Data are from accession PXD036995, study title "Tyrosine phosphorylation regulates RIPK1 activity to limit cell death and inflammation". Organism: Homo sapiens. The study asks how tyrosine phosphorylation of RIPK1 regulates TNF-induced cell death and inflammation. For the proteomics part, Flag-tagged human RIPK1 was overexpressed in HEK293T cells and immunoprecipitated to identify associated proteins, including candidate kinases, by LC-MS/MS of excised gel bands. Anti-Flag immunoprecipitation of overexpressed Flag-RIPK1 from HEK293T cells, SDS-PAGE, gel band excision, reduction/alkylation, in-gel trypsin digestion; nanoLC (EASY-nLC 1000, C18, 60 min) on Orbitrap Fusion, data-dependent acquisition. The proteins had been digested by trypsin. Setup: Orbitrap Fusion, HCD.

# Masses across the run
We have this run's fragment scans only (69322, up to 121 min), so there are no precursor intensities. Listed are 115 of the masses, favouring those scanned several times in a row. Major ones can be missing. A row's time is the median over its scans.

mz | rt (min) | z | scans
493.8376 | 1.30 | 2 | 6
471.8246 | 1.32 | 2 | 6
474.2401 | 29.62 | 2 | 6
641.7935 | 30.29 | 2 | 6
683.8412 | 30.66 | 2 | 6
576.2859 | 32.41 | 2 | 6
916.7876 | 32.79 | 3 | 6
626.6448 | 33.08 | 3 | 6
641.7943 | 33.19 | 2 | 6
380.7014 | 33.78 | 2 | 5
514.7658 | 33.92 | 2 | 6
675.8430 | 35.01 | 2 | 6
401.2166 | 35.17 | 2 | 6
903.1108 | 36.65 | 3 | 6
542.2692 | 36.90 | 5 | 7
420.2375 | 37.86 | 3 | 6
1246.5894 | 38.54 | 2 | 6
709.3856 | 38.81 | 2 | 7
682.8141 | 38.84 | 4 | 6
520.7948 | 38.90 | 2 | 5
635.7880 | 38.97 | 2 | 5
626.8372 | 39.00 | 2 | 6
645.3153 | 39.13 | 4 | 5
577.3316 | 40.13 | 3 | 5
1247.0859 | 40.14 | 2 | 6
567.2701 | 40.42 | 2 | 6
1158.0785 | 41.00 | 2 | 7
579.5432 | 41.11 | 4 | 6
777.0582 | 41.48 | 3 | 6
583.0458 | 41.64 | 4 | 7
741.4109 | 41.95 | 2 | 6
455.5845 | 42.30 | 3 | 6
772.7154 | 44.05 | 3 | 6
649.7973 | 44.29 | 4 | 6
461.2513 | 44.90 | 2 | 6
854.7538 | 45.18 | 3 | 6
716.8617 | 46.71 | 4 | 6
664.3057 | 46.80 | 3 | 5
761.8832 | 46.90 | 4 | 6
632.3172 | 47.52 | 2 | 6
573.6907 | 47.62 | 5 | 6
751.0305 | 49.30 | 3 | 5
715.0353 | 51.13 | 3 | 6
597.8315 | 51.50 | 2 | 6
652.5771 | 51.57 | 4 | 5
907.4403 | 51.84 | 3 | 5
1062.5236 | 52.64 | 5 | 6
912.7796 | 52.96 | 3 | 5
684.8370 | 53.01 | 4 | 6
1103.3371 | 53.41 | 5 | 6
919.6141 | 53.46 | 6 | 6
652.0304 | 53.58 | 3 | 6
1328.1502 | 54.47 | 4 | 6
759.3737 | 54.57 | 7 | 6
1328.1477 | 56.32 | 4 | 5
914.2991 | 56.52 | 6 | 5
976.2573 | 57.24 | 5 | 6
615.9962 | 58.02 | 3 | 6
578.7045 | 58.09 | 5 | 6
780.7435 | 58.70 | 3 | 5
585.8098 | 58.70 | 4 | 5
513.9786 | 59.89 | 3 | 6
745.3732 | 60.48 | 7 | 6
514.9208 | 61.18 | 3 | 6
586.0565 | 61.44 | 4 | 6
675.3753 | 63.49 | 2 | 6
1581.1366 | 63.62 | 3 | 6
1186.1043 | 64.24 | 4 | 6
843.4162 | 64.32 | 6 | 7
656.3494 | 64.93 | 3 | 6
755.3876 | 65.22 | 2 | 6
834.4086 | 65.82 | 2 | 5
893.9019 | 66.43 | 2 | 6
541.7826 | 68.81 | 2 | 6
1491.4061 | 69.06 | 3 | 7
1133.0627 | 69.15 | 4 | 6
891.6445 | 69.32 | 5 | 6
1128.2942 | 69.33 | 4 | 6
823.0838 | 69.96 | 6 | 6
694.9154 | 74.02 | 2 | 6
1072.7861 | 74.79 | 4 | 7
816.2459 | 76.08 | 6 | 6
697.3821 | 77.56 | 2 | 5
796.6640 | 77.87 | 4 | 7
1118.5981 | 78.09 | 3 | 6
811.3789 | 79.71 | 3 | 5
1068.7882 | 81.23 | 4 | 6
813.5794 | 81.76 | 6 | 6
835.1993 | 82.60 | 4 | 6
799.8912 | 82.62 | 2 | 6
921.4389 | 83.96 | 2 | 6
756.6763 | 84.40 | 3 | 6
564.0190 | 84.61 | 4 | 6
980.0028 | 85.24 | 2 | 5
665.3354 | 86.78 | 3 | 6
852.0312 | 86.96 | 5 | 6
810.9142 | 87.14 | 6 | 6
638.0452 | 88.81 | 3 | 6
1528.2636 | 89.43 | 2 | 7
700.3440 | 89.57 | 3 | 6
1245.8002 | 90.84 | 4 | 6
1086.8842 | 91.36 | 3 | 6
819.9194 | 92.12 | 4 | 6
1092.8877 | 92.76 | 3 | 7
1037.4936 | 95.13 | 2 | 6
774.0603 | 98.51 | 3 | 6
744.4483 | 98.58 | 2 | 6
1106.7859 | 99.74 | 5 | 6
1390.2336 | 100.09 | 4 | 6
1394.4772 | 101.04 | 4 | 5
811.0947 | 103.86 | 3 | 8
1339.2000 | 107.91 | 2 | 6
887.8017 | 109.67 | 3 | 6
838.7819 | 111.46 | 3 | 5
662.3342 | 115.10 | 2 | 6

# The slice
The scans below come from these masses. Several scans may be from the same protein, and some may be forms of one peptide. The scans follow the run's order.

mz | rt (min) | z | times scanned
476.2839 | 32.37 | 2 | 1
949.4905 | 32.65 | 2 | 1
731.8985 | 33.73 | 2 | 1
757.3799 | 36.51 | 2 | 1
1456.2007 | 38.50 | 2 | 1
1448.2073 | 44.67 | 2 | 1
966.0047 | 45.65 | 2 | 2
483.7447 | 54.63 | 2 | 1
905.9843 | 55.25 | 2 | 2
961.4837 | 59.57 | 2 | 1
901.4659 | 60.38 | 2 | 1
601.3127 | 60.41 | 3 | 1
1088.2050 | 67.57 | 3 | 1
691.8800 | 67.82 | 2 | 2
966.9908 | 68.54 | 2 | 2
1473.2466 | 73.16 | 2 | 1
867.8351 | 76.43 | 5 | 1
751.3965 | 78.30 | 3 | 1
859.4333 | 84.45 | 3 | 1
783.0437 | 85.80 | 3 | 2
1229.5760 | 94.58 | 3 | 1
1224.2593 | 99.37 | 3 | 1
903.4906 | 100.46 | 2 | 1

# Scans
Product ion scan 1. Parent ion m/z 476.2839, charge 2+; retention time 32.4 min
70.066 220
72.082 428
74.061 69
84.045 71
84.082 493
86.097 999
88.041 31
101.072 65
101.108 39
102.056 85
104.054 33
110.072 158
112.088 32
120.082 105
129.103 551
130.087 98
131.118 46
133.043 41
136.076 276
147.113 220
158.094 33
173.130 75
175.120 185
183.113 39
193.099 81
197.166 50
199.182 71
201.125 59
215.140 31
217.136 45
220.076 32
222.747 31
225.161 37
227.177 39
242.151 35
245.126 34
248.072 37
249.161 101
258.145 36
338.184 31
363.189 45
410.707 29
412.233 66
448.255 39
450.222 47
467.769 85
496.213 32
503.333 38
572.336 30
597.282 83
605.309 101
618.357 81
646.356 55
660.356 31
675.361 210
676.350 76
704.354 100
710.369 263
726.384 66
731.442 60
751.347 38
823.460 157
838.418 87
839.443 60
ID: KLLFSSEK (confidence 0.99)
From: Ubiquitin carboxyl-terminal hydrolase MINDY-3 (MINDY3, Q9H8M7)
Fragment annotation:
70.066 220 unknown
72.082 428 unknown
74.061 69 unknown
84.045 71 E-H2O immonium
84.082 493 K-NH3 immonium
86.097 999 L/I immonium
88.041 31 unknown
101.072 65 unknown
101.108 39 a1
102.056 85 E immonium
104.054 33 unknown
110.072 158 unknown
112.088 32 unknown
120.082 105 F immonium
129.103 551 y1-H2O
130.087 98 y1-NH3
131.118 46 unknown
133.043 41 unknown
136.076 276 unknown
147.113 220 y1
158.094 33 unknown
173.130 75 unknown
175.120 185 unknown
183.113 39 unknown
193.099 81 unknown
197.166 50 unknown
199.182 71 unknown
201.125 59 unknown
215.140 31 unknown
217.136 45 unknown
220.076 32 unknown
222.747 31 unknown
225.161 37 b2-NH3
227.177 39 unknown
242.151 35 unknown
245.126 34 unknown
248.072 37 unknown
249.161 101 unknown
258.145 36 y2-H2O
338.184 31 unknown
363.189 45 y3
410.707 29 unknown
412.233 66 y7 2+
448.255 39 unknown
450.222 47 y4
467.769 85 precursor-NH3 2+
496.213 32 unknown
503.333 38 unknown
572.336 30 unknown
597.282 83 unknown
605.309 101 unknown
618.357 81 unknown
646.356 55 unknown
660.356 31 unknown
675.361 210 unknown
676.350 76 unknown
704.354 100 unknown
710.369 263 y6
726.384 66 unknown
731.442 60 unknown
751.347 38 unknown
823.460 157 y7
838.418 87 unknown
839.443 60 unknown

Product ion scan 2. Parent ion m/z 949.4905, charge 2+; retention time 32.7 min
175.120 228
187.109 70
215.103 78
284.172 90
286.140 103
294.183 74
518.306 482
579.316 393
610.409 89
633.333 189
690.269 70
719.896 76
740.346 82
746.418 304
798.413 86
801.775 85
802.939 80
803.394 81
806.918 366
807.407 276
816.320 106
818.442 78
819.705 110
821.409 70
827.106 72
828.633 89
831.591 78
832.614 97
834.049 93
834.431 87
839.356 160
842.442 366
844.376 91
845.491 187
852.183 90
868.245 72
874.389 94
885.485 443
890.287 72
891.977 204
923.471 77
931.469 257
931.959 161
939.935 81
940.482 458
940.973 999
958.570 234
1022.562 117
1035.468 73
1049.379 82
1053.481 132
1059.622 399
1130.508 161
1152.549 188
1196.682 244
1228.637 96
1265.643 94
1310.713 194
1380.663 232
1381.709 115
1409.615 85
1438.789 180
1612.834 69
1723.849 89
ID: DVAC(pam)GANHTLVLDSQKR (confidence 0.90)
From: Protein RCC2 (RCC2, Q9P258)
Fragment annotation:
175.120 228 y1
187.109 70 a2
215.103 78 b2
284.172 90 unknown
286.140 103 b3
294.183 74 unknown
518.306 482 y4
579.316 393 unknown
610.409 89 unknown
633.333 189 y5
690.269 70 unknown
719.896 76 y13 2+
740.346 82 unknown
746.418 304 y6
798.413 86 y14-NH3 2+
801.775 85 unknown
802.939 80 unknown
803.394 81 unknown
806.918 366 y14 2+
807.407 276 unknown
816.320 106 unknown
818.442 78 unknown
819.705 110 unknown
821.409 70 unknown
827.106 72 unknown
828.633 89 unknown
831.591 78 unknown
832.614 97 unknown
834.049 93 unknown
834.431 87 unknown
839.356 160 b8
842.442 366 y15 2+
844.376 91 unknown
845.491 187 y7
852.183 90 unknown
868.245 72 unknown
874.389 94 unknown
885.485 443 unknown
890.287 72 unknown
891.977 204 y16 2+
923.471 77 unknown
931.469 257 unknown
931.959 161 unknown
939.935 81 unknown
940.482 458 precursor-H2O 2+
940.973 999 precursor-NH3 2+
958.570 234 y8
1022.562 117 unknown
1035.468 73 b10-H2O
1049.379 82 unknown
1053.481 132 b10
1059.622 399 y9
1130.508 161 unknown
1152.549 188 b11
1196.682 244 y10
1228.637 96 unknown
1265.643 94 b12
1310.713 194 y11
1380.663 232 b13
1381.709 115 unknown
1409.615 85 unknown
1438.789 180 y13
1612.834 69 y14
1723.849 89 b16

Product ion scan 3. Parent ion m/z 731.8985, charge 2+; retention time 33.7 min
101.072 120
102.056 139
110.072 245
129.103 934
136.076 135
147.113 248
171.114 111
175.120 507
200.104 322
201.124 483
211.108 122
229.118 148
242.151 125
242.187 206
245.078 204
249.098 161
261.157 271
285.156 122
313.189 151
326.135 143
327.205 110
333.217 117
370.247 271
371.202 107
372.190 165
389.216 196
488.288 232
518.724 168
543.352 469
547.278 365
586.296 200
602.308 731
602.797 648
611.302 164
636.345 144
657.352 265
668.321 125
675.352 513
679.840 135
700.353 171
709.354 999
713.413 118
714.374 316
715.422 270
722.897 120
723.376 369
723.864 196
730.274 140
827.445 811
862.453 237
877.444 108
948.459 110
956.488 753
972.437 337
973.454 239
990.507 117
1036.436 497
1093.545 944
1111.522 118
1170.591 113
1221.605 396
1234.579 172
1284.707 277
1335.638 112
ID: IKQHEGLATFYR (confidence 0.99)
From: 2',5'-phosphodiesterase 12 (PDE12, Q6L8Q7)
Fragment annotation:
101.072 120 Q immonium
102.056 139 E immonium
110.072 245 H immonium
129.103 934 unknown
136.076 135 Y immonium
147.113 248 unknown
171.114 111 internal GL
175.120 507 y1
200.104 322 unknown
201.124 483 unknown
211.108 122 unknown
229.118 148 unknown
242.151 125 internal GLA
242.187 206 b2
245.078 204 unknown
249.098 161 unknown
261.157 271 unknown
285.156 122 unknown
313.189 151 unknown
326.135 143 unknown
327.205 110 unknown
333.217 117 unknown
370.247 271 b3
371.202 107 unknown
372.190 165 unknown
389.216 196 unknown
488.288 232 unknown
518.724 168 unknown
543.352 469 unknown
547.278 365 y9 2+
586.296 200 y4
602.308 731 y10-H2O 2+
602.797 648 y10-NH3 2+
611.302 164 y10 2+
636.345 144 b5
657.352 265 unknown
668.321 125 unknown
675.352 513 y11 2+
679.840 135 unknown
700.353 171 unknown
709.354 999 unknown
713.413 118 unknown
714.374 316 unknown
715.422 270 unknown
722.897 120 precursor-H2O 2+
723.376 369 precursor-NH3 2+
723.864 196 unknown
730.274 140 unknown
827.445 811 y7
862.453 237 unknown
877.444 108 unknown
948.459 110 unknown
956.488 753 y8
972.437 337 unknown
973.454 239 unknown
990.507 117 unknown
1036.436 497 unknown
1093.545 944 y9
1111.522 118 unknown
1170.591 113 unknown
1221.605 396 y10
1234.579 172 unknown
1284.707 277 unknown
1335.638 112 unknown
Probable second peptide in the scan: EVDEQM(ox)LNVQNK, 2+, precursor 731.85. Ions: 147.113 y1, 229.118 b2, 261.157 y2, 389.216 y3, 488.288 y4, 862.453 y7, 990.507 y8, 1234.579 y10

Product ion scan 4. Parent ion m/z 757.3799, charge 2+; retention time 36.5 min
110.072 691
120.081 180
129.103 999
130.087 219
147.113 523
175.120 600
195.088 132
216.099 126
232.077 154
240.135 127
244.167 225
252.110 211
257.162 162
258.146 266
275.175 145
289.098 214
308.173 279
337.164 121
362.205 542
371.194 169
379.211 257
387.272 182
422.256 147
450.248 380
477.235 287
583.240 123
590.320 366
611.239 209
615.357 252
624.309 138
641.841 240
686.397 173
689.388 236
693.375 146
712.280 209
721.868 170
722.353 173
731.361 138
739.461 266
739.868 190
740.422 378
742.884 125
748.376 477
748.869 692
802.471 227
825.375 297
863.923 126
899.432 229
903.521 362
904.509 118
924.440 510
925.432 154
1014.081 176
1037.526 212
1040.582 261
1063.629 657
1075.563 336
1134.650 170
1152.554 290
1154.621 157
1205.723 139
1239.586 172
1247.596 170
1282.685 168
ID: AC(cam)GANHTLVLDSQK (confidence 0.99)
From: Protein RCC2 (RCC2, Q9P258)
Fragment annotation:
110.072 691 H immonium
120.081 180 unknown
129.103 999 y1-H2O
130.087 219 y1-NH3
147.113 523 y1
175.120 600 unknown
195.088 132 unknown
216.099 126 internal SQ
232.077 154 b2
240.135 127 unknown
244.167 225 unknown
252.110 211 internal NH
257.162 162 y2-H2O
258.146 266 y2-NH3
275.175 145 y2
289.098 214 b3
308.173 279 unknown
337.164 121 unknown
362.205 542 y3
371.194 169 unknown
379.211 257 unknown
387.272 182 unknown
422.256 147 unknown
450.248 380 unknown
477.235 287 y4
583.240 123 a6
590.320 366 y5
611.239 209 b6
615.357 252 unknown
624.309 138 unknown
641.841 240 y12 2+
686.397 173 unknown
689.388 236 y6
693.375 146 unknown
712.280 209 unknown
721.868 170 y13 2+
722.353 173 unknown
731.361 138 unknown
739.461 266 unknown
739.868 190 unknown
740.422 378 unknown
742.884 125 unknown
748.376 477 precursor-H2O 2+
748.869 692 precursor-NH3 2+
802.471 227 y7
825.375 297 b8
863.923 126 unknown
899.432 229 unknown
903.521 362 y8
904.509 118 unknown
924.440 510 b9
925.432 154 unknown
1014.081 176 unknown
1037.526 212 b10
1040.582 261 y9
1063.629 657 unknown
1075.563 336 unknown
1134.650 170 unknown
1152.554 290 b11
1154.621 157 y10
1205.723 139 unknown
1239.586 172 b12
1247.596 170 unknown
1282.685 168 y12

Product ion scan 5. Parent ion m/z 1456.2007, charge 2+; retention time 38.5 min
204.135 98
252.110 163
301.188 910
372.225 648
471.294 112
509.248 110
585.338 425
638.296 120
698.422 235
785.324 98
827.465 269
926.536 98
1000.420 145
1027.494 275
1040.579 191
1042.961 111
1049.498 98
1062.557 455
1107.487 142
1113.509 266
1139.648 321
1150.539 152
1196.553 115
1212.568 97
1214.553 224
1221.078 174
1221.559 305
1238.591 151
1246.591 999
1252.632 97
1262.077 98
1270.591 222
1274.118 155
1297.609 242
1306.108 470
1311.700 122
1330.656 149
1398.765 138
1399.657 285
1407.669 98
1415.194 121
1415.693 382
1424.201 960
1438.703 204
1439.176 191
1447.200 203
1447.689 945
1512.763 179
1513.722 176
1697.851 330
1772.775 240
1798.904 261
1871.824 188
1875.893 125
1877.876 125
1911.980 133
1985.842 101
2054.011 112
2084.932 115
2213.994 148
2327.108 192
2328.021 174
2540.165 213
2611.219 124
ID: NHKEEM(ox)SQLTGQNSGDVNVEINVAPGK (confidence 0.99)
From: Keratin, type I cytoskeletal 9 (KRT9, P35527) (or a close relative), a common contaminant
Fragment annotation:
204.135 98 y2
252.110 163 b2
301.188 910 y3
372.225 648 y4
471.294 112 y5
509.248 110 b4
585.338 425 y6
638.296 120 b5
698.422 235 y7
785.324 98 b6
827.465 269 y8
926.536 98 y9
1000.420 145 b8
1027.494 275 unknown
1040.579 191 y10
1042.961 111 b19 2+
1049.498 98 b9-CH4SO
1062.557 455 unknown
1107.487 142 b20 2+
1113.509 266 b9
1139.648 321 y11
1150.539 152 unknown
1196.553 115 b10-H2O
1212.568 97 unknown
1214.553 224 b10
1221.078 174 unknown
1221.559 305 unknown
1238.591 151 unknown
1246.591 999 unknown
1252.632 97 unknown
1262.077 98 b23-NH3 2+
1270.591 222 b23 2+
1274.118 155 unknown
1297.609 242 b24-NH3 2+
1306.108 470 b24 2+
1311.700 122 y13
1330.656 149 y25 2+
1398.765 138 unknown
1399.657 285 unknown
1407.669 98 unknown
1415.194 121 unknown
1415.693 382 unknown
1424.201 960 precursor-CH4SO 2+
1438.703 204 unknown
1439.176 191 unknown
1447.200 203 precursor-H2O 2+
1447.689 945 precursor-NH3 2+
1512.763 179 y15
1513.722 176 unknown
1697.851 330 y17
1772.775 240 b16
1798.904 261 y18
1871.824 188 b17
1875.893 125 unknown
1877.876 125 unknown
1911.980 133 y19
1985.842 101 unknown
2054.011 112 unknown
2084.932 115 b19
2213.994 148 b20
2327.108 192 unknown
2328.021 174 unknown
2540.165 213 b23
2611.219 124 b24

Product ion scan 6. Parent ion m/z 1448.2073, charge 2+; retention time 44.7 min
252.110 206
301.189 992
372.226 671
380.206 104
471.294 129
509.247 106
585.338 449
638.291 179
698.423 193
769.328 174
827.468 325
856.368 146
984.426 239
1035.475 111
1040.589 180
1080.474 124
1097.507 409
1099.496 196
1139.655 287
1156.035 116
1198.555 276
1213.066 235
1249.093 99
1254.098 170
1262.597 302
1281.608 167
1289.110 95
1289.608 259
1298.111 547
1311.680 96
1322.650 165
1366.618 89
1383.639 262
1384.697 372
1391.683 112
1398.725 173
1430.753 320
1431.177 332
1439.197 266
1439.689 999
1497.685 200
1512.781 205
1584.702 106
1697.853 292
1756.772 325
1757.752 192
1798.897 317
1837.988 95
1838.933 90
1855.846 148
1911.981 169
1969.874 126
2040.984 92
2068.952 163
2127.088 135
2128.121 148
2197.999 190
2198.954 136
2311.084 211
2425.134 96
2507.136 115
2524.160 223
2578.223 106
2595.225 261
Against scan 5, this peptide measures about 15.99 Da lighter. Recurring here: that scan's y8, y10, y11, y13, y15, y17, y18 and y19. Shifted by that mass: scan 5's b6 to 769.328, b8 to 984.426, b9 to 1097.507, b10 to 1198.555, b16 to 1756.772.
ID: NHKEEMSQLTGQNSGDVNVEINVAPGK (confidence 0.99)
From: Keratin, type I cytoskeletal 9 (KRT9, P35527) (or a close relative), a common contaminant
Fragment annotation:
252.110 206 b2
301.189 992 y3
372.226 671 y4
380.206 104 b3
471.294 129 y5
509.247 106 b4
585.338 449 y6
638.291 179 b5
698.423 193 y7
769.328 174 b6
827.468 325 y8
856.368 146 b7
984.426 239 b8
1035.475 111 unknown
1040.589 180 y10
1080.474 124 b9-NH3
1097.507 409 b9
1099.496 196 b20 2+
1139.655 287 y11
1156.035 116 b21 2+
1198.555 276 b10
1213.066 235 b22 2+
1249.093 99 unknown
1254.098 170 b23-NH3 2+
1262.597 302 b23 2+
1281.608 167 unknown
1289.110 95 b24-H2O 2+
1289.608 259 b24-NH3 2+
1298.111 547 b24 2+
1311.680 96 y13
1322.650 165 y25 2+
1366.618 89 b12-NH3
1383.639 262 b12
1384.697 372 unknown
1391.683 112 unknown
1398.725 173 y14
1430.753 320 unknown
1431.177 332 unknown
1439.197 266 precursor-H2O 2+
1439.689 999 precursor-NH3 2+
1497.685 200 b13
1512.781 205 y15
1584.702 106 b14
1697.853 292 y17
1756.772 325 b16
1757.752 192 unknown
1798.897 317 y18
1837.988 95 unknown
1838.933 90 unknown
1855.846 148 b17
1911.981 169 y19
1969.874 126 b18
2040.984 92 unknown
2068.952 163 b19
2127.088 135 y21
2128.121 148 unknown
2197.999 190 b20
2198.954 136 unknown
2311.084 211 b21
2425.134 96 b22
2507.136 115 b23-NH3
2524.160 223 b23
2578.223 106 b24-NH3
2595.225 261 b24

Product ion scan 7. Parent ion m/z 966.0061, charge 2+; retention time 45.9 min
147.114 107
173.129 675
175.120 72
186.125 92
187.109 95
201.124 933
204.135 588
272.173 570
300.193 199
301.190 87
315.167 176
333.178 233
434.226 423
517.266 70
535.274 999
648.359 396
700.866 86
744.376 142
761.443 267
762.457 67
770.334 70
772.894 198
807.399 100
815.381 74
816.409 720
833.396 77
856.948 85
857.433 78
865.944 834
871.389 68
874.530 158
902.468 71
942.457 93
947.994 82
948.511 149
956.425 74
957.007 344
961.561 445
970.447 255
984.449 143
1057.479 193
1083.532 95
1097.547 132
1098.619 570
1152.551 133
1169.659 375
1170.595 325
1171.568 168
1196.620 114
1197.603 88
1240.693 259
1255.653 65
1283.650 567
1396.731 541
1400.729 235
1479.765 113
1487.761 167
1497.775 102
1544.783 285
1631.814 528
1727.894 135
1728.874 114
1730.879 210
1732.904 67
ID: TVVSGSC(cam)AAHSLLITTEGK (confidence 0.99)
From: Protein RCC2 (RCC2, Q9P258)
Fragment annotation:
147.114 107 y1
173.129 675 a2
175.120 72 unknown
186.125 92 y2-H2O
187.109 95 y2-NH3
201.124 933 b2
204.135 588 y2
272.173 570 unknown
300.193 199 b3
301.190 87 unknown
315.167 176 y3-H2O
333.178 233 y3
434.226 423 y4
517.266 70 y5-H2O
535.274 999 y5
648.359 396 y6
700.866 86 y13 2+
744.376 142 y14 2+
761.443 267 y7
762.457 67 unknown
770.334 70 unknown
772.894 198 y15 2+
807.399 100 y16-H2O 2+
815.381 74 b9-H2O
816.409 720 y16 2+
833.396 77 unknown
856.948 85 unknown
857.433 78 y17-NH3 2+
865.944 834 y17 2+
871.389 68 unknown
874.530 158 y8
902.468 71 unknown
942.457 93 unknown
947.994 82 unknown
948.511 149 unknown
956.425 74 unknown
957.007 344 unknown
961.561 445 y9
970.447 255 b10
984.449 143 unknown
1057.479 193 b11
1083.532 95 unknown
1097.547 132 unknown
1098.619 570 y10
1152.551 133 b12-H2O
1169.659 375 y11
1170.595 325 unknown
1171.568 168 unknown
1196.620 114 unknown
1197.603 88 unknown
1240.693 259 y12
1255.653 65 a13
1283.650 567 b13
1396.731 541 b14
1400.729 235 y13
1479.765 113 b15-H2O
1487.761 167 y14
1497.775 102 b15
1544.783 285 y15
1631.814 528 y16
1727.894 135 unknown
1728.874 114 unknown
1730.879 210 y17
1732.904 67 unknown

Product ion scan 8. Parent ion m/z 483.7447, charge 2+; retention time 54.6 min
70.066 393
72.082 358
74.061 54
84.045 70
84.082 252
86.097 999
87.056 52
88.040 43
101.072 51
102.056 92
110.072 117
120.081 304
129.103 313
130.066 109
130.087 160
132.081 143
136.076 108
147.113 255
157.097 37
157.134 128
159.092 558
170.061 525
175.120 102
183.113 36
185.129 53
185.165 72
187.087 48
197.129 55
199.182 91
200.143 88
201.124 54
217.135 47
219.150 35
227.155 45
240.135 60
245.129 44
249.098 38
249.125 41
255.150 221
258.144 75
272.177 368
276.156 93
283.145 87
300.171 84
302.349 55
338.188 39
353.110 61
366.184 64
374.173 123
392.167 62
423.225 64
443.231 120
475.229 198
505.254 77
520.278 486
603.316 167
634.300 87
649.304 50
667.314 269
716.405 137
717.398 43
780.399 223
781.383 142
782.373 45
ID: none found

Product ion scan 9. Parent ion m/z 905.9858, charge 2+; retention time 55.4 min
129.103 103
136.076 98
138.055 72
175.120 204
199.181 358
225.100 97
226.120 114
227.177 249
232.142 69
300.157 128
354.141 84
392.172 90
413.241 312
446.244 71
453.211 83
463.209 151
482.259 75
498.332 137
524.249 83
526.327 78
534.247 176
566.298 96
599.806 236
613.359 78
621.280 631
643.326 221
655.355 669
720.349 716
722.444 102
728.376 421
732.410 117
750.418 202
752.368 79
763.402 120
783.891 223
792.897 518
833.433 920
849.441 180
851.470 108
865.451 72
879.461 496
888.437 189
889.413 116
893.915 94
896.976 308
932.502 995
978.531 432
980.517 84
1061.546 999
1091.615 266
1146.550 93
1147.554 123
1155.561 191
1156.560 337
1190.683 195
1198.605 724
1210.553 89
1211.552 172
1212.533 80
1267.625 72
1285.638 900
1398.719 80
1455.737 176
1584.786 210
ID: LIEGLSHEVIVSAAC(cam)GR (confidence 0.99)
From: Protein RCC2 (RCC2, Q9P258)
Fragment annotation:
129.103 103 unknown
136.076 98 unknown
138.055 72 unknown
175.120 204 y1
199.181 358 a2
225.100 97 internal SH
226.120 114 unknown
227.177 249 b2
232.142 69 y2
300.157 128 internal IEG
354.141 84 internal SHE
392.172 90 y3
413.241 312 b4
446.244 71 unknown
453.211 83 internal SHEV
463.209 151 y4
482.259 75 unknown
498.332 137 a5
524.249 83 unknown
526.327 78 b5
534.247 176 y5
566.298 96 unknown
599.806 236 y11 2+
613.359 78 b6
621.280 631 y6
643.326 221 y12 2+
655.355 669 unknown
720.349 716 y7
722.444 102 unknown
728.376 421 y14 2+
732.410 117 b7-H2O
750.418 202 b7
752.368 79 unknown
763.402 120 unknown
783.891 223 y15-H2O 2+
792.897 518 y15 2+
833.433 920 y8
849.441 180 y16 2+
851.470 108 a8
865.451 72 unknown
879.461 496 b8
888.437 189 unknown
889.413 116 unknown
893.915 94 unknown
896.976 308 precursor-H2O 2+
932.502 995 y9
978.531 432 b9
980.517 84 unknown
1061.546 999 y10
1091.615 266 b10
1146.550 93 unknown
1147.554 123 unknown
1155.561 191 unknown
1156.560 337 unknown
1190.683 195 b11
1198.605 724 y11
1210.553 89 unknown
1211.552 172 unknown
1212.533 80 unknown
1267.625 72 y12-H2O
1285.638 900 y12
1398.719 80 y13
1455.737 176 y14
1584.786 210 y15

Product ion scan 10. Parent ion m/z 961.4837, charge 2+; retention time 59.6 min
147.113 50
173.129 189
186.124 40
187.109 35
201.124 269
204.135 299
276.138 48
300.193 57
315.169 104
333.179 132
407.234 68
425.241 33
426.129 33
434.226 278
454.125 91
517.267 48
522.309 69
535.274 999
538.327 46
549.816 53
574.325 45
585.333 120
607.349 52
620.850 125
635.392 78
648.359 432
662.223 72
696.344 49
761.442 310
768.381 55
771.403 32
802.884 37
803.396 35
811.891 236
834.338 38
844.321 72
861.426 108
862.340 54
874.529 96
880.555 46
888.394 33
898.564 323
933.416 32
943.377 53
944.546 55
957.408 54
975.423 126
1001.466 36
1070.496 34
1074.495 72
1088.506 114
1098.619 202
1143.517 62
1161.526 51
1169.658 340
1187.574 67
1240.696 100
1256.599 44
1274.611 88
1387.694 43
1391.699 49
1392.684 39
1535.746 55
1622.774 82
Relative to scan 7, this peptide measures about 9.04 Da lighter. Recurring here: scan 7's y4, y5, y6, y7, y8, y10, y11 and y12. Shifted by that mass, divided by the ion's charge: that scan's b13 to 1274.611, b14 to 1387.694, y13 to 1391.699, y13 2+ to 696.344, y15 to 1535.746.
ID: TVVSGSC(triox)AAHSLLITTEGK (confidence 0.90)
From: Protein RCC2 (RCC2, Q9P258)
Fragment annotation:
147.113 50 y1
173.129 189 a2
186.124 40 y2-H2O
187.109 35 y2-NH3
201.124 269 b2
204.135 299 y2
276.138 48 unknown
300.193 57 b3
315.169 104 y3-H2O
333.179 132 y3
407.234 68 unknown
425.241 33 unknown
426.129 33 unknown
434.226 278 y4
454.125 91 unknown
517.267 48 y5-H2O
522.309 69 unknown
535.274 999 y5
538.327 46 unknown
549.816 53 y10 2+
574.325 45 unknown
585.333 120 y11 2+
607.349 52 unknown
620.850 125 y12 2+
635.392 78 unknown
648.359 432 y6
662.223 72 unknown
696.344 49 y13 2+
761.442 310 y7
768.381 55 y15 2+
771.403 32 unknown
802.884 37 y16-H2O 2+
803.396 35 unknown
811.891 236 y16 2+
834.338 38 unknown
844.321 72 unknown
861.426 108 y17 2+
862.340 54 unknown
874.529 96 y8
880.555 46 unknown
888.394 33 unknown
898.564 323 unknown
933.416 32 unknown
943.377 53 unknown
944.546 55 unknown
957.408 54 unknown
975.423 126 unknown
1001.466 36 unknown
1070.496 34 unknown
1074.495 72 unknown
1088.506 114 unknown
1098.619 202 y10
1143.517 62 b12-H2O
1161.526 51 b12
1169.658 340 y11
1187.574 67 unknown
1240.696 100 y12
1256.599 44 b13-H2O
1274.611 88 b13
1387.694 43 b14
1391.699 49 y13
1392.684 39 unknown
1535.746 55 y15
1622.774 82 y16

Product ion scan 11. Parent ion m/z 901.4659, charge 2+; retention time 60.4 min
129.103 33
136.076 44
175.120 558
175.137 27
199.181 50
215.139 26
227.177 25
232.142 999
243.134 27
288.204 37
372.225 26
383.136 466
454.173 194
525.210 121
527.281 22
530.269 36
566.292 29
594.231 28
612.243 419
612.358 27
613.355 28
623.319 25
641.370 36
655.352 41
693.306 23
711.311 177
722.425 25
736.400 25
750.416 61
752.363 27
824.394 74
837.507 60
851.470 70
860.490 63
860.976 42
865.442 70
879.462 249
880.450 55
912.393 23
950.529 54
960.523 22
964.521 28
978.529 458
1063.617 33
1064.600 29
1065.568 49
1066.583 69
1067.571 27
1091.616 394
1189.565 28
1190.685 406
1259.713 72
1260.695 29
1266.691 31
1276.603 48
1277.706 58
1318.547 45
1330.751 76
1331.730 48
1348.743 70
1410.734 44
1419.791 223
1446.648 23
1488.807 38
Compared with scan 9, this peptide measures about 9.04 Da lighter. Recurring here: that scan's b6, b7, b8, b9, b10, b11, y1 and y2. Shifted by that mass: scan 9's y3 to 383.136, y4 to 454.173, y5 to 525.210, y6 to 612.243, y7 to 711.311.
ID: LIEGLSHEVIVSAAC(triox)GR (confidence 0.90)
From: Protein RCC2 (RCC2, Q9P258)
Fragment annotation:
129.103 33 unknown
136.076 44 unknown
175.120 558 y1
175.137 27 unknown
199.181 50 a2
215.139 26 internal IE-CO
227.177 25 b2
232.142 999 y2
243.134 27 internal IE
288.204 37 unknown
372.225 26 unknown
383.136 466 y3
454.173 194 y4
525.210 121 y5
527.281 22 unknown
530.269 36 unknown
566.292 29 unknown
594.231 28 y6-H2O
612.243 419 y6
612.358 27 unknown
613.355 28 b6
623.319 25 unknown
641.370 36 unknown
655.352 41 unknown
693.306 23 y7-H2O
711.311 177 y7
722.425 25 a7
736.400 25 unknown
750.416 61 b7
752.363 27 unknown
824.394 74 y8
837.507 60 unknown
851.470 70 a8
860.490 63 unknown
860.976 42 unknown
865.442 70 unknown
879.462 249 b8
880.450 55 unknown
912.393 23 unknown
950.529 54 a9
960.523 22 b9-H2O
964.521 28 unknown
978.529 458 b9
1063.617 33 a10
1064.600 29 unknown
1065.568 49 unknown
1066.583 69 unknown
1067.571 27 unknown
1091.616 394 b10
1189.565 28 y11
1190.685 406 b11
1259.713 72 b12-H2O
1260.695 29 unknown
1266.691 31 unknown
1276.603 48 y12
1277.706 58 b12
1318.547 45 unknown
1330.751 76 b13-H2O
1331.730 48 unknown
1348.743 70 b13
1410.734 44 unknown
1419.791 223 b14
1446.648 23 unknown
1488.807 38 unknown

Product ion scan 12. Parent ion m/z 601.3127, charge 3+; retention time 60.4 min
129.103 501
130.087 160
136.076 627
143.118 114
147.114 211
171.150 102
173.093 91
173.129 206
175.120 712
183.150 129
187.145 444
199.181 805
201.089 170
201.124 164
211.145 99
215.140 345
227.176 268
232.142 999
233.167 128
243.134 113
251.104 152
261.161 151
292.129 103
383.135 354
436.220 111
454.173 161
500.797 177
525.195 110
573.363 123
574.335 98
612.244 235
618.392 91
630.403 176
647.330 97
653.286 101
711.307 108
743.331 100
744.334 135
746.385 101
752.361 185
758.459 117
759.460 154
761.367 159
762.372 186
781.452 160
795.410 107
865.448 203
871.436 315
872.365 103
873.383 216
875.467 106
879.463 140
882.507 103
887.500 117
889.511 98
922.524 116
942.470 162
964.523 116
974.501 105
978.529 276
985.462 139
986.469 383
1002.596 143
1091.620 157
Same neutral mass as scan 11, at another charge and at about the same time. The peaks in common include that scan's b9, b10, y1, y2, y3, y4, y6 and y7.
ID: LIEGLSHEVIVSAAC(triox)GR (confidence 0.90)
From: Protein RCC2 (RCC2, Q9P258)
Fragment annotation:
129.103 501 unknown
130.087 160 unknown
136.076 627 unknown
143.118 114 unknown
147.114 211 unknown
171.150 102 unknown
173.093 91 unknown
173.129 206 unknown
175.120 712 y1
183.150 129 unknown
187.145 444 unknown
199.181 805 a2
201.089 170 unknown
201.124 164 unknown
211.145 99 unknown
215.140 345 unknown
227.176 268 b2
232.142 999 y2
233.167 128 unknown
243.134 113 unknown
251.104 152 unknown
261.161 151 unknown
292.129 103 unknown
383.135 354 y3
436.220 111 unknown
454.173 161 y4
500.797 177 unknown
525.195 110 unknown
573.363 123 unknown
574.335 98 unknown
612.244 235 y6
618.392 91 unknown
630.403 176 unknown
647.330 97 unknown
653.286 101 unknown
711.307 108 y7
743.331 100 unknown
744.334 135 unknown
746.385 101 unknown
752.361 185 unknown
758.459 117 unknown
759.460 154 unknown
761.367 159 unknown
762.372 186 unknown
781.452 160 unknown
795.410 107 unknown
865.448 203 unknown
871.436 315 unknown
872.365 103 unknown
873.383 216 unknown
875.467 106 unknown
879.463 140 b8
882.507 103 unknown
887.500 117 unknown
889.511 98 unknown
922.524 116 unknown
942.470 162 unknown
964.523 116 unknown
974.501 105 unknown
978.529 276 b9
985.462 139 unknown
986.469 383 unknown
1002.596 143 unknown
1091.620 157 b10

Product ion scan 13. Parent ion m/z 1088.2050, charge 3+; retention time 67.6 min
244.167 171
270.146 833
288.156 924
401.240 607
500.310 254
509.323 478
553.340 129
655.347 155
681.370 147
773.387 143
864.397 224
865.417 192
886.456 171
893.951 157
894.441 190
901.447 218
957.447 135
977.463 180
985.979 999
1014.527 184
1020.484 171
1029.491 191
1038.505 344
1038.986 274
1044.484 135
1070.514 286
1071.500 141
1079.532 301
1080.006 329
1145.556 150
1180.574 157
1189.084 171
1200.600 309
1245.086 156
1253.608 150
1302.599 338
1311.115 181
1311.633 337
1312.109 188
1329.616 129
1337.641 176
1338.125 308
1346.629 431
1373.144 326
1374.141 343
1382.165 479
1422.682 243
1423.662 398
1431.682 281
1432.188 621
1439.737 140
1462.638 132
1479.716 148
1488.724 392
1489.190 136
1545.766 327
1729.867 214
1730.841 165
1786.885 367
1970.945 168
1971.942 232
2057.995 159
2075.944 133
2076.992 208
ID: SSIIVAADESTISW(ox)GPSPTFGELGYGDHKPK (confidence 0.75)
From: Protein RCC2 (RCC2, Q9P258), if the peptide is right
Fragment annotation:
244.167 171 y2
270.146 833 b3-H2O
288.156 924 b3
401.240 607 b4
500.310 254 b5
509.323 478 y4
553.340 129 b6-H2O
655.347 155 unknown
681.370 147 y6
773.387 143 y14 2+
864.397 224 unknown
865.417 192 y16 2+
886.456 171 b9
893.951 157 y17 2+
894.441 190 unknown
901.447 218 y8
957.447 135 unknown
977.463 180 unknown
985.979 999 y18-H2O 2+
1014.527 184 y9
1020.484 171 unknown
1029.491 191 y19-H2O 2+
1038.505 344 y19 2+
1038.986 274 unknown
1044.484 135 unknown
1070.514 286 unknown
1071.500 141 unknown
1079.532 301 unknown
1080.006 329 unknown
1145.556 150 y21 2+
1180.574 157 y22-NH3 2+
1189.084 171 y22 2+
1200.600 309 y11
1245.086 156 y23-NH3 2+
1253.608 150 y23 2+
1302.599 338 y24-NH3 2+
1311.115 181 y24 2+
1311.633 337 unknown
1312.109 188 unknown
1329.616 129 unknown
1337.641 176 y25-H2O 2+
1338.125 308 y25-NH3 2+
1346.629 431 y25 2+
1373.144 326 y26-H2O 2+
1374.141 343 unknown
1382.165 479 y26 2+
1422.682 243 y27-H2O 2+
1423.662 398 unknown
1431.682 281 y27 2+
1432.188 621 y27 2+ M+1
1439.737 140 unknown
1462.638 132 unknown
1479.716 148 y28-NH3 2+
1488.724 392 unknown
1489.190 136 unknown
1545.766 327 y14
1729.867 214 y16
1730.841 165 unknown
1786.885 367 y17
1970.945 168 y18-H2O
1971.942 232 y18-NH3
2057.995 159 y19-H2O
2075.944 133 y19
2076.992 208 unknown

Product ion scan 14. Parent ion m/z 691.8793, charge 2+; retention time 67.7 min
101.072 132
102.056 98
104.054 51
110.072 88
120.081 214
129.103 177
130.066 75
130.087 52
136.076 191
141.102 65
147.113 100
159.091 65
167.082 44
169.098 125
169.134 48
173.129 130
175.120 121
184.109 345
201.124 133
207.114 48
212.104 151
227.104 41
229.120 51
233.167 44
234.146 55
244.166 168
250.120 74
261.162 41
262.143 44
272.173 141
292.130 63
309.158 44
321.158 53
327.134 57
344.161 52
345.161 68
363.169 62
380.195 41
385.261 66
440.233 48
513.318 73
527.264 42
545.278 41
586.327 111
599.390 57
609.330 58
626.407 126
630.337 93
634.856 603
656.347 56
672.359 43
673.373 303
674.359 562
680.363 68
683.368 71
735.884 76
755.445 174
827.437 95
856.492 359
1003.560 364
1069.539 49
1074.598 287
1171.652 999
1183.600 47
ID: NPPAFTELQLPR (confidence 0.99)
From: 2',5'-phosphodiesterase 12 (PDE12, Q6L8Q7)
Fragment annotation:
101.072 132 Q immonium
102.056 98 E immonium
104.054 51 unknown
110.072 88 unknown
120.081 214 F immonium
129.103 177 unknown
130.066 75 unknown
130.087 52 unknown
136.076 191 unknown
141.102 65 internal PA-CO
147.113 100 unknown
159.091 65 unknown
167.082 44 unknown
169.098 125 internal PA
169.134 48 unknown
173.129 130 unknown
175.120 121 y1
184.109 345 a2
201.124 133 unknown
207.114 48 unknown
212.104 151 b2
227.104 41 unknown
229.120 51 unknown
233.167 44 unknown
234.146 55 unknown
244.166 168 unknown
250.120 74 unknown
261.162 41 unknown
262.143 44 unknown
272.173 141 y2
292.130 63 b3-NH3
309.158 44 b3
321.158 53 unknown
327.134 57 unknown
344.161 52 unknown
345.161 68 unknown
363.169 62 b4-NH3
380.195 41 b4
385.261 66 y3
440.233 48 unknown
513.318 73 y4
527.264 42 b5
545.278 41 unknown
586.327 111 y10 2+
599.390 57 unknown
609.330 58 unknown
626.407 126 y5
630.337 93 unknown
634.856 603 y11 2+
656.347 56 unknown
672.359 43 unknown
673.373 303 unknown
674.359 562 unknown
680.363 68 unknown
683.368 71 precursor-NH3 2+
735.884 76 unknown
755.445 174 y6
827.437 95 unknown
856.492 359 y7
1003.560 364 y8
1069.539 49 unknown
1074.598 287 y9
1171.652 999 y10
1183.600 47 unknown
Probable second peptide in the scan: SLNNQFASFIDK, 2+, precursor 692.36. Ions: 147.113 y1, 201.124 b2, 262.143 y2, 609.330 y5, 680.363 y6, 827.437 y7, 1069.539 y9

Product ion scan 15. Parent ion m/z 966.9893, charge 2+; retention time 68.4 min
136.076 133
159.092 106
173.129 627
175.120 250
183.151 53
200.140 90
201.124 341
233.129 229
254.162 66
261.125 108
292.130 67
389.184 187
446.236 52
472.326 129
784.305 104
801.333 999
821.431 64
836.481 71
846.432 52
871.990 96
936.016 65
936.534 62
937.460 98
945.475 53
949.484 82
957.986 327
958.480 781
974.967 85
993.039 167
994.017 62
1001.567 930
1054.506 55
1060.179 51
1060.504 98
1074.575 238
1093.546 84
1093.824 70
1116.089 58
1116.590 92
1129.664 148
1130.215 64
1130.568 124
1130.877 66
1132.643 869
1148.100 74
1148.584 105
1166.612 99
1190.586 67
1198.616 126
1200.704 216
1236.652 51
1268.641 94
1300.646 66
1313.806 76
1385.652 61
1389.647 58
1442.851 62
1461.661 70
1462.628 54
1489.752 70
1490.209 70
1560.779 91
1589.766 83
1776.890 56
ID: RPSANC(cam)DPFSVTEALIR (confidence 0.90)
From: Glutamine synthetase (GLUL, P15104)
Fragment annotation:
136.076 133 unknown
159.092 106 unknown
173.129 627 unknown
175.120 250 y1
183.151 53 unknown
200.140 90 unknown
201.124 341 unknown
233.129 229 unknown
254.162 66 b2
261.125 108 unknown
292.130 67 unknown
389.184 187 unknown
446.236 52 unknown
472.326 129 y4
784.305 104 b7-NH3
801.333 999 b7
821.431 64 unknown
836.481 71 unknown
846.432 52 unknown
871.990 96 unknown
936.016 65 unknown
936.534 62 unknown
937.460 98 unknown
945.475 53 unknown
949.484 82 unknown
957.986 327 precursor-H2O 2+
958.480 781 precursor-NH3 2+
974.967 85 unknown
993.039 167 unknown
994.017 62 unknown
1001.567 930 unknown
1054.506 55 unknown
1060.179 51 unknown
1060.504 98 unknown
1074.575 238 unknown
1093.546 84 unknown
1093.824 70 unknown
1116.089 58 unknown
1116.590 92 unknown
1129.664 148 unknown
1130.215 64 unknown
1130.568 124 unknown
1130.877 66 unknown
1132.643 869 y10
1148.100 74 unknown
1148.584 105 unknown
1166.612 99 unknown
1190.586 67 unknown
1198.616 126 unknown
1200.704 216 unknown
1236.652 51 unknown
1268.641 94 unknown
1300.646 66 unknown
1313.806 76 unknown
1385.652 61 unknown
1389.647 58 unknown
1442.851 62 unknown
1461.661 70 b13
1462.628 54 unknown
1489.752 70 unknown
1490.209 70 unknown
1560.779 91 unknown
1589.766 83 unknown
1776.890 56 unknown

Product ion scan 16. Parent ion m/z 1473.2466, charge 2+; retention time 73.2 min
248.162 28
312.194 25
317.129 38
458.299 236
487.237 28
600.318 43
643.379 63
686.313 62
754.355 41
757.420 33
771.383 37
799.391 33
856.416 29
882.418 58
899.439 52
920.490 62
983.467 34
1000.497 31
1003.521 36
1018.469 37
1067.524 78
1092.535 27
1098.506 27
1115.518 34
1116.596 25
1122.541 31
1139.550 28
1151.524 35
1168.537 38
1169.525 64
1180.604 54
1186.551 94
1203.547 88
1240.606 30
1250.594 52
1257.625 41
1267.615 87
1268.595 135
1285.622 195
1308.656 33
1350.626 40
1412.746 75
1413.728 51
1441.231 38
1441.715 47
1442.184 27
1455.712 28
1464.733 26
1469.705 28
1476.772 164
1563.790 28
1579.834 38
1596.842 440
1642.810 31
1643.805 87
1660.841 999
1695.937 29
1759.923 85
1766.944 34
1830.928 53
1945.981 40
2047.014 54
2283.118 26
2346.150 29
ID: MGQLGLGNQTDAVPSPAQIM(ox)YNGQPITK (confidence 0.99)
From: Protein RCC2 (RCC2, Q9P258)
Fragment annotation:
248.162 28 y2
312.194 25 internal PIT
317.129 38 b3
458.299 236 y4
487.237 28 b5
600.318 43 b6
643.379 63 y6
686.313 62 unknown
754.355 41 b8-NH3
757.420 33 y7
771.383 37 b8
799.391 33 unknown
856.416 29 unknown
882.418 58 b9-NH3
899.439 52 b9
920.490 62 y8
983.467 34 b10-NH3
1000.497 31 b10
1003.521 36 y9-CH4SO
1018.469 37 unknown
1067.524 78 y9
1092.535 27 unknown
1098.506 27 b11-NH3
1115.518 34 b11
1116.596 25 unknown
1122.541 31 unknown
1139.550 28 unknown
1151.524 35 unknown
1168.537 38 b12-H2O
1169.525 64 b12-NH3
1180.604 54 y10
1186.551 94 b12
1203.547 88 unknown
1240.606 30 unknown
1250.594 52 unknown
1257.625 41 a13
1267.615 87 b13-H2O
1268.595 135 b13-NH3
1285.622 195 b13
1308.656 33 y11
1350.626 40 unknown
1412.746 75 unknown
1413.728 51 unknown
1441.231 38 precursor-CH4SO 2+
1441.715 47 a15
1442.184 27 unknown
1455.712 28 unknown
1464.733 26 precursor-NH3 2+
1469.705 28 b15
1476.772 164 y13
1563.790 28 y14
1579.834 38 unknown
1596.842 440 y15-CH4SO
1642.810 31 y15-H2O
1643.805 87 y15-NH3
1660.841 999 y15
1695.937 29 unknown
1759.923 85 y16
1766.944 34 y17-CH4SO
1830.928 53 y17
1945.981 40 y18
2047.014 54 y19
2283.118 26 unknown
2346.150 29 y22

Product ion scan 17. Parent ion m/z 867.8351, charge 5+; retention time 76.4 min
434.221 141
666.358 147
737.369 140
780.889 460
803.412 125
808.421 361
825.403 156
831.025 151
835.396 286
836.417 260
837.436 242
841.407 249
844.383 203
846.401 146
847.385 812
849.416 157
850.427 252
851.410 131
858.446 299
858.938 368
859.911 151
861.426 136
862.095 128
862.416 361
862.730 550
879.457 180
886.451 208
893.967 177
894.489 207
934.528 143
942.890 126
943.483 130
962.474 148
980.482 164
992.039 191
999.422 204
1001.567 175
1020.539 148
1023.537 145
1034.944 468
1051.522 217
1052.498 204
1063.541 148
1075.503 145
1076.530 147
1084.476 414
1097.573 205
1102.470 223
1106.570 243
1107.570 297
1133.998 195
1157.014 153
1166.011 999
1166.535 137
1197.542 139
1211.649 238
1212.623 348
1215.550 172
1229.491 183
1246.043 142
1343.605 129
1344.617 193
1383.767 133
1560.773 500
ID: no peptide assigned

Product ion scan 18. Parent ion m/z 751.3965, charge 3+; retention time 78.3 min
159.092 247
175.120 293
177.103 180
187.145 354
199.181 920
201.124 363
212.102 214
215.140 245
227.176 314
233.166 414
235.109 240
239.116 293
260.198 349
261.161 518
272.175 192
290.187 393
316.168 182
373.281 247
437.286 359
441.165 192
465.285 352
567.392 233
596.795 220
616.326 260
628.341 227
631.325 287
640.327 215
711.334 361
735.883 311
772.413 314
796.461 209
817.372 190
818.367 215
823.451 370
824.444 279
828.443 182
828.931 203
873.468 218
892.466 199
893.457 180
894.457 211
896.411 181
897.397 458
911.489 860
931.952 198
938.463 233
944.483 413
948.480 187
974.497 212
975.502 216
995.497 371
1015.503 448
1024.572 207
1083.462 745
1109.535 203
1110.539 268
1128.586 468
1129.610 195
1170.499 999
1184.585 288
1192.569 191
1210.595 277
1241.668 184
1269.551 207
ID: unassigned

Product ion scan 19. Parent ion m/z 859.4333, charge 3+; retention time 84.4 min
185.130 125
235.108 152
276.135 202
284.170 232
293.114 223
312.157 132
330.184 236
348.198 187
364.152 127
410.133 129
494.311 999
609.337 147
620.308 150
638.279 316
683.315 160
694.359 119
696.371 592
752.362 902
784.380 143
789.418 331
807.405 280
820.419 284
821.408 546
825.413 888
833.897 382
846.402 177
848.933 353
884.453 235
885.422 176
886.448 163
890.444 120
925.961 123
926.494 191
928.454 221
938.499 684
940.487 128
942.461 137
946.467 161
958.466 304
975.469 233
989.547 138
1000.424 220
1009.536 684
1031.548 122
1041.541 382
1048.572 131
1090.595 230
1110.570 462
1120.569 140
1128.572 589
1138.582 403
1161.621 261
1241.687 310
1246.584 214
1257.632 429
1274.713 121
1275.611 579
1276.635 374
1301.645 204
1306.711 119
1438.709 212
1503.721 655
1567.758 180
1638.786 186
ID: FSLLSQHDISFYEALESDPLHK (confidence 0.99)
From: 2',5'-phosphodiesterase 12 (PDE12, Q6L8Q7)
Fragment annotation:
185.130 125 internal AL
235.108 152 b2
276.135 202 unknown
284.170 232 y2
293.114 223 internal YE
312.157 132 unknown
330.184 236 b3-H2O
348.198 187 b3
364.152 127 internal YEA
410.133 129 unknown
494.311 999 y4
609.337 147 y5
620.308 150 unknown
638.279 316 unknown
683.315 160 unknown
694.359 119 unknown
696.371 592 y6
752.362 902 unknown
784.380 143 b13 2+
789.418 331 unknown
807.405 280 y7-H2O
820.419 284 unknown
821.408 546 unknown
825.413 888 y7
833.897 382 unknown
846.402 177 unknown
848.933 353 unknown
884.453 235 unknown
885.422 176 unknown
886.448 163 unknown
890.444 120 unknown
925.961 123 unknown
926.494 191 unknown
928.454 221 b8
938.499 684 y8
940.487 128 unknown
942.461 137 unknown
946.467 161 unknown
958.466 304 unknown
975.469 233 b17-H2O 2+
989.547 138 unknown
1000.424 220 unknown
1009.536 684 y9
1031.548 122 unknown
1041.541 382 b9
1048.572 131 unknown
1090.595 230 unknown
1110.570 462 b10-H2O
1120.569 140 y10-H2O
1128.572 589 b10
1138.582 403 y10
1161.621 261 unknown
1241.687 310 unknown
1246.584 214 unknown
1257.632 429 b11-H2O
1274.713 121 unknown
1275.611 579 unknown
1276.635 374 unknown
1301.645 204 y11
1306.711 119 unknown
1438.709 212 b12
1503.721 655 unknown
1567.758 180 b13
1638.786 186 b14

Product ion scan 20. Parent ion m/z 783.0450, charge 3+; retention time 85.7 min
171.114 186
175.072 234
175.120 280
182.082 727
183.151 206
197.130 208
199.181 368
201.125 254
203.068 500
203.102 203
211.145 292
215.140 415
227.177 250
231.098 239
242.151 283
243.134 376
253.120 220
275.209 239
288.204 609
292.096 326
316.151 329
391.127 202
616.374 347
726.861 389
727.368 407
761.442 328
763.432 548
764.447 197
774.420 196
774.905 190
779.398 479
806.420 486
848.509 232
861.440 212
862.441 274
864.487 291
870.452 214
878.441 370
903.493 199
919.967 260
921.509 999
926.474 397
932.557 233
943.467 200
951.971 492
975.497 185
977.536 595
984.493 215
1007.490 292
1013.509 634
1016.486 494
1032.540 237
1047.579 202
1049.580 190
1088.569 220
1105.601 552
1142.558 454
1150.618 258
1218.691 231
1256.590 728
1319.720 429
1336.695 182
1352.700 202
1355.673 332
ID: SDLEM(diox)QYETLQEELM(ox)ALKK (confidence 0.90)
From: Keratin, type I cytoskeletal 9 (KRT9, P35527) (or a close relative), a common contaminant
Fragment annotation:
171.114 186 unknown
175.072 234 a2
175.120 280 unknown
182.082 727 unknown
183.151 206 unknown
197.130 208 unknown
199.181 368 unknown
201.125 254 unknown
203.068 500 b2
203.102 203 unknown
211.145 292 unknown
215.140 415 unknown
227.177 250 unknown
231.098 239 unknown
242.151 283 unknown
243.134 376 unknown
253.120 220 unknown
275.209 239 y2
288.204 609 unknown
292.096 326 unknown
316.151 329 b3
391.127 202 unknown
616.374 347 unknown
726.861 389 unknown
727.368 407 unknown
761.442 328 unknown
763.432 548 unknown
764.447 197 unknown
774.420 196 y13-CH4SO 2+
774.905 190 unknown
779.398 479 unknown
806.420 486 y13 2+
848.509 232 unknown
861.440 212 y14-H2O 2+
862.441 274 unknown
864.487 291 unknown
870.452 214 y14 2+
878.441 370 unknown
903.493 199 unknown
919.967 260 y15-CH4SO 2+
921.509 999 unknown
926.474 397 unknown
932.557 233 unknown
943.467 200 y15-NH3 2+
951.971 492 y15 2+
975.497 185 unknown
977.536 595 y8
984.493 215 y16-CH4SO 2+
1007.490 292 y16-H2O 2+
1013.509 634 unknown
1016.486 494 y16 2+
1032.540 237 unknown
1047.579 202 unknown
1049.580 190 unknown
1088.569 220 y9-NH3
1105.601 552 y9
1142.558 454 unknown
1150.618 258 unknown
1218.691 231 y10
1256.590 728 unknown
1319.720 429 y11
1336.695 182 unknown
1352.700 202 unknown
1355.673 332 unknown

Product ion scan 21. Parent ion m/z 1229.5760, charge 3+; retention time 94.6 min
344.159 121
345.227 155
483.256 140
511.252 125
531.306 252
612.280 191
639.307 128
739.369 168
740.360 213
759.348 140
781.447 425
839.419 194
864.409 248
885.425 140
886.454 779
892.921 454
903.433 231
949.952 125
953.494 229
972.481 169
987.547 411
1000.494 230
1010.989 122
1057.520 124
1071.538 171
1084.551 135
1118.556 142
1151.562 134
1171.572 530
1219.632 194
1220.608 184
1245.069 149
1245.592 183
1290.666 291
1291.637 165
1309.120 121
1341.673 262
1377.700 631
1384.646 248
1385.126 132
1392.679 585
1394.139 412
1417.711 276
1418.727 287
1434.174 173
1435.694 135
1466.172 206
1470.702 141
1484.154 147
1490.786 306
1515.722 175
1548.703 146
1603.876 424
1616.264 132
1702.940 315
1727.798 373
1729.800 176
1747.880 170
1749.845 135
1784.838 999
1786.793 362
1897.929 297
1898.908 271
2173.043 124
ID: IAGTNAEVM(ox)PAQWEFQIGPC(cam)EGISMGDHLWVAR (confidence 0.90)
From: Glutamine synthetase (GLUL, P15104)
Fragment annotation:
344.159 121 internal AGTN
345.227 155 y3
483.256 140 unknown
511.252 125 b6-NH3
531.306 252 y4
612.280 191 internal PAQWE
639.307 128 b7-H2O
739.369 168 b8-NH3
740.360 213 unknown
759.348 140 internal PAQWEF
781.447 425 y6
839.419 194 unknown
864.409 248 y15 2+
885.425 140 b9-H2O
886.454 779 unknown
892.921 454 y16 2+
903.433 231 b9
949.952 125 unknown
953.494 229 y8
972.481 169 unknown
987.547 411 unknown
1000.494 230 b10
1010.989 122 unknown
1057.520 124 unknown
1071.538 171 b11
1084.551 135 y9
1118.556 142 unknown
1151.562 134 y20 2+
1171.572 530 y10
1219.632 194 unknown
1220.608 184 unknown
1245.069 149 unknown
1245.592 183 unknown
1290.666 291 unknown
1291.637 165 unknown
1309.120 121 unknown
1341.673 262 y12
1377.700 631 unknown
1384.646 248 unknown
1385.126 132 unknown
1392.679 585 y24 2+
1394.139 412 unknown
1417.711 276 unknown
1418.727 287 unknown
1434.174 173 y25-CH4SO 2+
1435.694 135 unknown
1466.172 206 y25 2+
1470.702 141 y13
1484.154 147 unknown
1490.786 306 unknown
1515.722 175 y26 2+
1548.703 146 unknown
1603.876 424 unknown
1616.264 132 unknown
1702.940 315 unknown
1727.798 373 y15
1729.800 176 unknown
1747.880 170 unknown
1749.845 135 unknown
1784.838 999 y16
1786.793 362 unknown
1897.929 297 y17
1898.908 271 unknown
2173.043 124 y19
Probable second peptide in the scan: LNSNTQVVLLSATMPSDVLEVTK, 2+, precursor 1230.17. Ions: 987.547 y9, 1219.632 y11, 1290.666 y12, 1377.700 y13, 1490.786 y14, 1603.876 y15, 1702.940 y16

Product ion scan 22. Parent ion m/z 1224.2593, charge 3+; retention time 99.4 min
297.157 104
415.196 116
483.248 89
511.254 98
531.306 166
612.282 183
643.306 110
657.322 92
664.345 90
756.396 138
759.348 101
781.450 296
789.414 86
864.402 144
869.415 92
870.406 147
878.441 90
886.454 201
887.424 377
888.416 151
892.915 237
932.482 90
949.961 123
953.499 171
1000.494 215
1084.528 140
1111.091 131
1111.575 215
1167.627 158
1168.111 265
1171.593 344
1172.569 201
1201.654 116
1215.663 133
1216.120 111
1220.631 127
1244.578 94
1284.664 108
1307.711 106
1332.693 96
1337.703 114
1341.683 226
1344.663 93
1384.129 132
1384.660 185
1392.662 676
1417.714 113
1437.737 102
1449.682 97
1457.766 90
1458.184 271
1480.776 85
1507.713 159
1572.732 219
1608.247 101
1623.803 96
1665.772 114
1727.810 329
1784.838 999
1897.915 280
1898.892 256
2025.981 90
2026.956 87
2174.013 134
Against scan 21, this peptide measures about 15.95 Da lighter. Recurring here: scan 21's y9, y12, y15, y15 2+, y16, y16 2+, y17 and y24 2+. Moved by the same mass, divided by the ion's charge: scan 21's y25 2+ to 1458.184.
ID: IAGTNAEVMPAQWEFQIGPC(cam)EGISMGDHLWVAR (confidence 0.90)
From: Glutamine synthetase (GLUL, P15104)
Fragment annotation:
297.157 104 internal PAQ
415.196 116 unknown
483.248 89 unknown
511.254 98 b6-NH3
531.306 166 y4
612.282 183 internal PAQWE
643.306 110 unknown
657.322 92 b7
664.345 90 unknown
756.396 138 b8
759.348 101 internal PAQWEF
781.450 296 y6
789.414 86 unknown
864.402 144 y15 2+
869.415 92 b9-H2O
870.406 147 b9-NH3
878.441 90 unknown
886.454 201 unknown
887.424 377 b9
888.416 151 unknown
892.915 237 y16 2+
932.482 90 unknown
949.961 123 unknown
953.499 171 y8
1000.494 215 unknown
1084.528 140 y9
1111.091 131 unknown
1111.575 215 unknown
1167.627 158 unknown
1168.111 265 unknown
1171.593 344 unknown
1172.569 201 unknown
1201.654 116 unknown
1215.663 133 unknown
1216.120 111 unknown
1220.631 127 unknown
1244.578 94 y21 2+
1284.664 108 y11
1307.711 106 unknown
1332.693 96 unknown
1337.703 114 unknown
1341.683 226 y12
1344.663 93 unknown
1384.129 132 y24-NH3 2+
1384.660 185 unknown
1392.662 676 y24 2+
1417.714 113 unknown
1437.737 102 unknown
1449.682 97 y25-NH3 2+
1457.766 90 unknown
1458.184 271 y25 2+
1480.776 85 unknown
1507.713 159 y26 2+
1572.732 219 unknown
1608.247 101 unknown
1623.803 96 unknown
1665.772 114 unknown
1727.810 329 y15
1784.838 999 y16
1897.915 280 y17
1898.892 256 unknown
2025.981 90 y18
2026.956 87 unknown
2174.013 134 unknown

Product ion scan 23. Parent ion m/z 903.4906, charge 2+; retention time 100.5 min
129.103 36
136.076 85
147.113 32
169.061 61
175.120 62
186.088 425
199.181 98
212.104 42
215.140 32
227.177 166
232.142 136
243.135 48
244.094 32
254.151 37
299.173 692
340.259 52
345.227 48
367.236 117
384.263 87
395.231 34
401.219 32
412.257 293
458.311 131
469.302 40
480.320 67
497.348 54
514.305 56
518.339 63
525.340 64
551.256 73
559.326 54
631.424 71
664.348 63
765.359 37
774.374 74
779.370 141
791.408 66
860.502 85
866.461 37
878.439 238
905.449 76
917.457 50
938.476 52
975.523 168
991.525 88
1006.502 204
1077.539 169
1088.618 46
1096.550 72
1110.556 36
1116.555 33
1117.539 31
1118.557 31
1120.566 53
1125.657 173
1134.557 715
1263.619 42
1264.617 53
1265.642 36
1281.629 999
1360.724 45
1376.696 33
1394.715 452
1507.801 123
ID: GQLLIFGATNW(diox)DLIGR (confidence 0.90)
From: Protein RCC2 (RCC2, Q9P258)
Fragment annotation:
129.103 36 unknown
136.076 85 unknown
147.113 32 unknown
169.061 61 b2-NH3
175.120 62 y1
186.088 425 b2
199.181 98 internal LL-CO
212.104 42 unknown
215.140 32 unknown
227.177 166 internal LL
232.142 136 y2
243.135 48 unknown
244.094 32 unknown
254.151 37 unknown
299.173 692 b3
340.259 52 internal LLI
345.227 48 y3
367.236 117 unknown
384.263 87 a4
395.231 34 b4-NH3
401.219 32 unknown
412.257 293 b4
458.311 131 y4
469.302 40 unknown
480.320 67 unknown
497.348 54 a5
514.305 56 unknown
518.339 63 unknown
525.340 64 b5
551.256 73 unknown
559.326 54 unknown
631.424 71 unknown
664.348 63 unknown
765.359 37 unknown
774.374 74 y6-NH3
779.370 141 unknown
791.408 66 y6
860.502 85 unknown
866.461 37 y15-NH3 2+
878.439 238 unknown
905.449 76 y7
917.457 50 unknown
938.476 52 unknown
975.523 168 unknown
991.525 88 unknown
1006.502 204 y8
1077.539 169 y9
1088.618 46 unknown
1096.550 72 unknown
1110.556 36 unknown
1116.555 33 y10-H2O
1117.539 31 y10-NH3
1118.557 31 unknown
1120.566 53 unknown
1125.657 173 unknown
1134.557 715 y10
1263.619 42 y11-H2O
1264.617 53 y11-H2O M+1
1265.642 36 unknown
1281.629 999 y11
1360.724 45 unknown
1376.696 33 y12-H2O
1394.715 452 y12
1507.801 123 y13

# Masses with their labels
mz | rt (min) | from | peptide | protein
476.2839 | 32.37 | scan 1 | KLLFSSEK | MINDY3
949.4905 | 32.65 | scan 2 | DVAC(pam)GANHTLVLDSQKR | RCC2
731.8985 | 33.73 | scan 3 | IKQHEGLATFYR | PDE12
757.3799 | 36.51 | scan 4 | AC(cam)GANHTLVLDSQK | RCC2
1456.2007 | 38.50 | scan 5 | NHKEEM(ox)SQLTGQNSGDVNVEINVAPGK | KRT9 (or a close relative), a contaminant
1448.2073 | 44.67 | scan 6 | NHKEEMSQLTGQNSGDVNVEINVAPGK | KRT9 (or a close relative), a contaminant
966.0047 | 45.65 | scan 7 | TVVSGSC(cam)AAHSLLITTEGK | RCC2
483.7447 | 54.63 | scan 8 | unassigned | -
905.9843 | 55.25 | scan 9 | LIEGLSHEVIVSAAC(cam)GR | RCC2
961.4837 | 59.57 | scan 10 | TVVSGSC(triox)AAHSLLITTEGK | RCC2
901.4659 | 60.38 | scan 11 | LIEGLSHEVIVSAAC(triox)GR | RCC2
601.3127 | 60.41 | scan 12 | LIEGLSHEVIVSAAC(triox)GR | RCC2
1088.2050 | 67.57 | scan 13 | SSIIVAADESTISW(ox)GPSPTFGELGYGDHKPK (uncertain) | RCC2, if the peptide is right
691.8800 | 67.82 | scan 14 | NPPAFTELQLPR | PDE12
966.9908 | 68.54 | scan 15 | RPSANC(cam)DPFSVTEALIR | GLUL
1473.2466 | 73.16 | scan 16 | MGQLGLGNQTDAVPSPAQIM(ox)YNGQPITK | RCC2
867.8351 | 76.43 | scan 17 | unassigned | -
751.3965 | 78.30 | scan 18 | unassigned | -
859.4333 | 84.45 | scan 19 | FSLLSQHDISFYEALESDPLHK | PDE12
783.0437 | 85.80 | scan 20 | SDLEM(diox)QYETLQEELM(ox)ALKK | KRT9 (or a close relative), a contaminant
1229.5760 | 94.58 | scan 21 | IAGTNAEVM(ox)PAQWEFQIGPC(cam)EGISMGDHLWVAR | GLUL
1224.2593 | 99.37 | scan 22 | IAGTNAEVMPAQWEFQIGPC(cam)EGISMGDHLWVAR | GLUL
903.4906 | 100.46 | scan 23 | GQLLIFGATNW(diox)DLIGR | RCC2

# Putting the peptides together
- Scans 2, 4, 7, 9, 10, 11, 12, 16 and 23: 6 peptides of Protein RCC2 (RCC2, Q9P258). These scans cover residues 104-119, 152-170, 195-211, 231-258 and 334-350 of its 522 residues. Scan 13 may belong here too.
- Scans 3, 14 and 19: 3 peptides of 2',5'-phosphodiesterase 12 (PDE12, Q6L8Q7). These scans cover residues 160-171, 376-387 and 391-412 of its 609 residues.
- Scans 5, 6 and 20: 2 peptides of Keratin, type I cytoskeletal 9 (KRT9, P35527), a common contaminant. These scans cover residues 272-317 of its 623 residues.
- Scans 15, 21 and 22: 2 peptides of Glutamine synthetase (GLUL, P15104). These scans cover residues 190-222 and 341-357 of its 373 residues.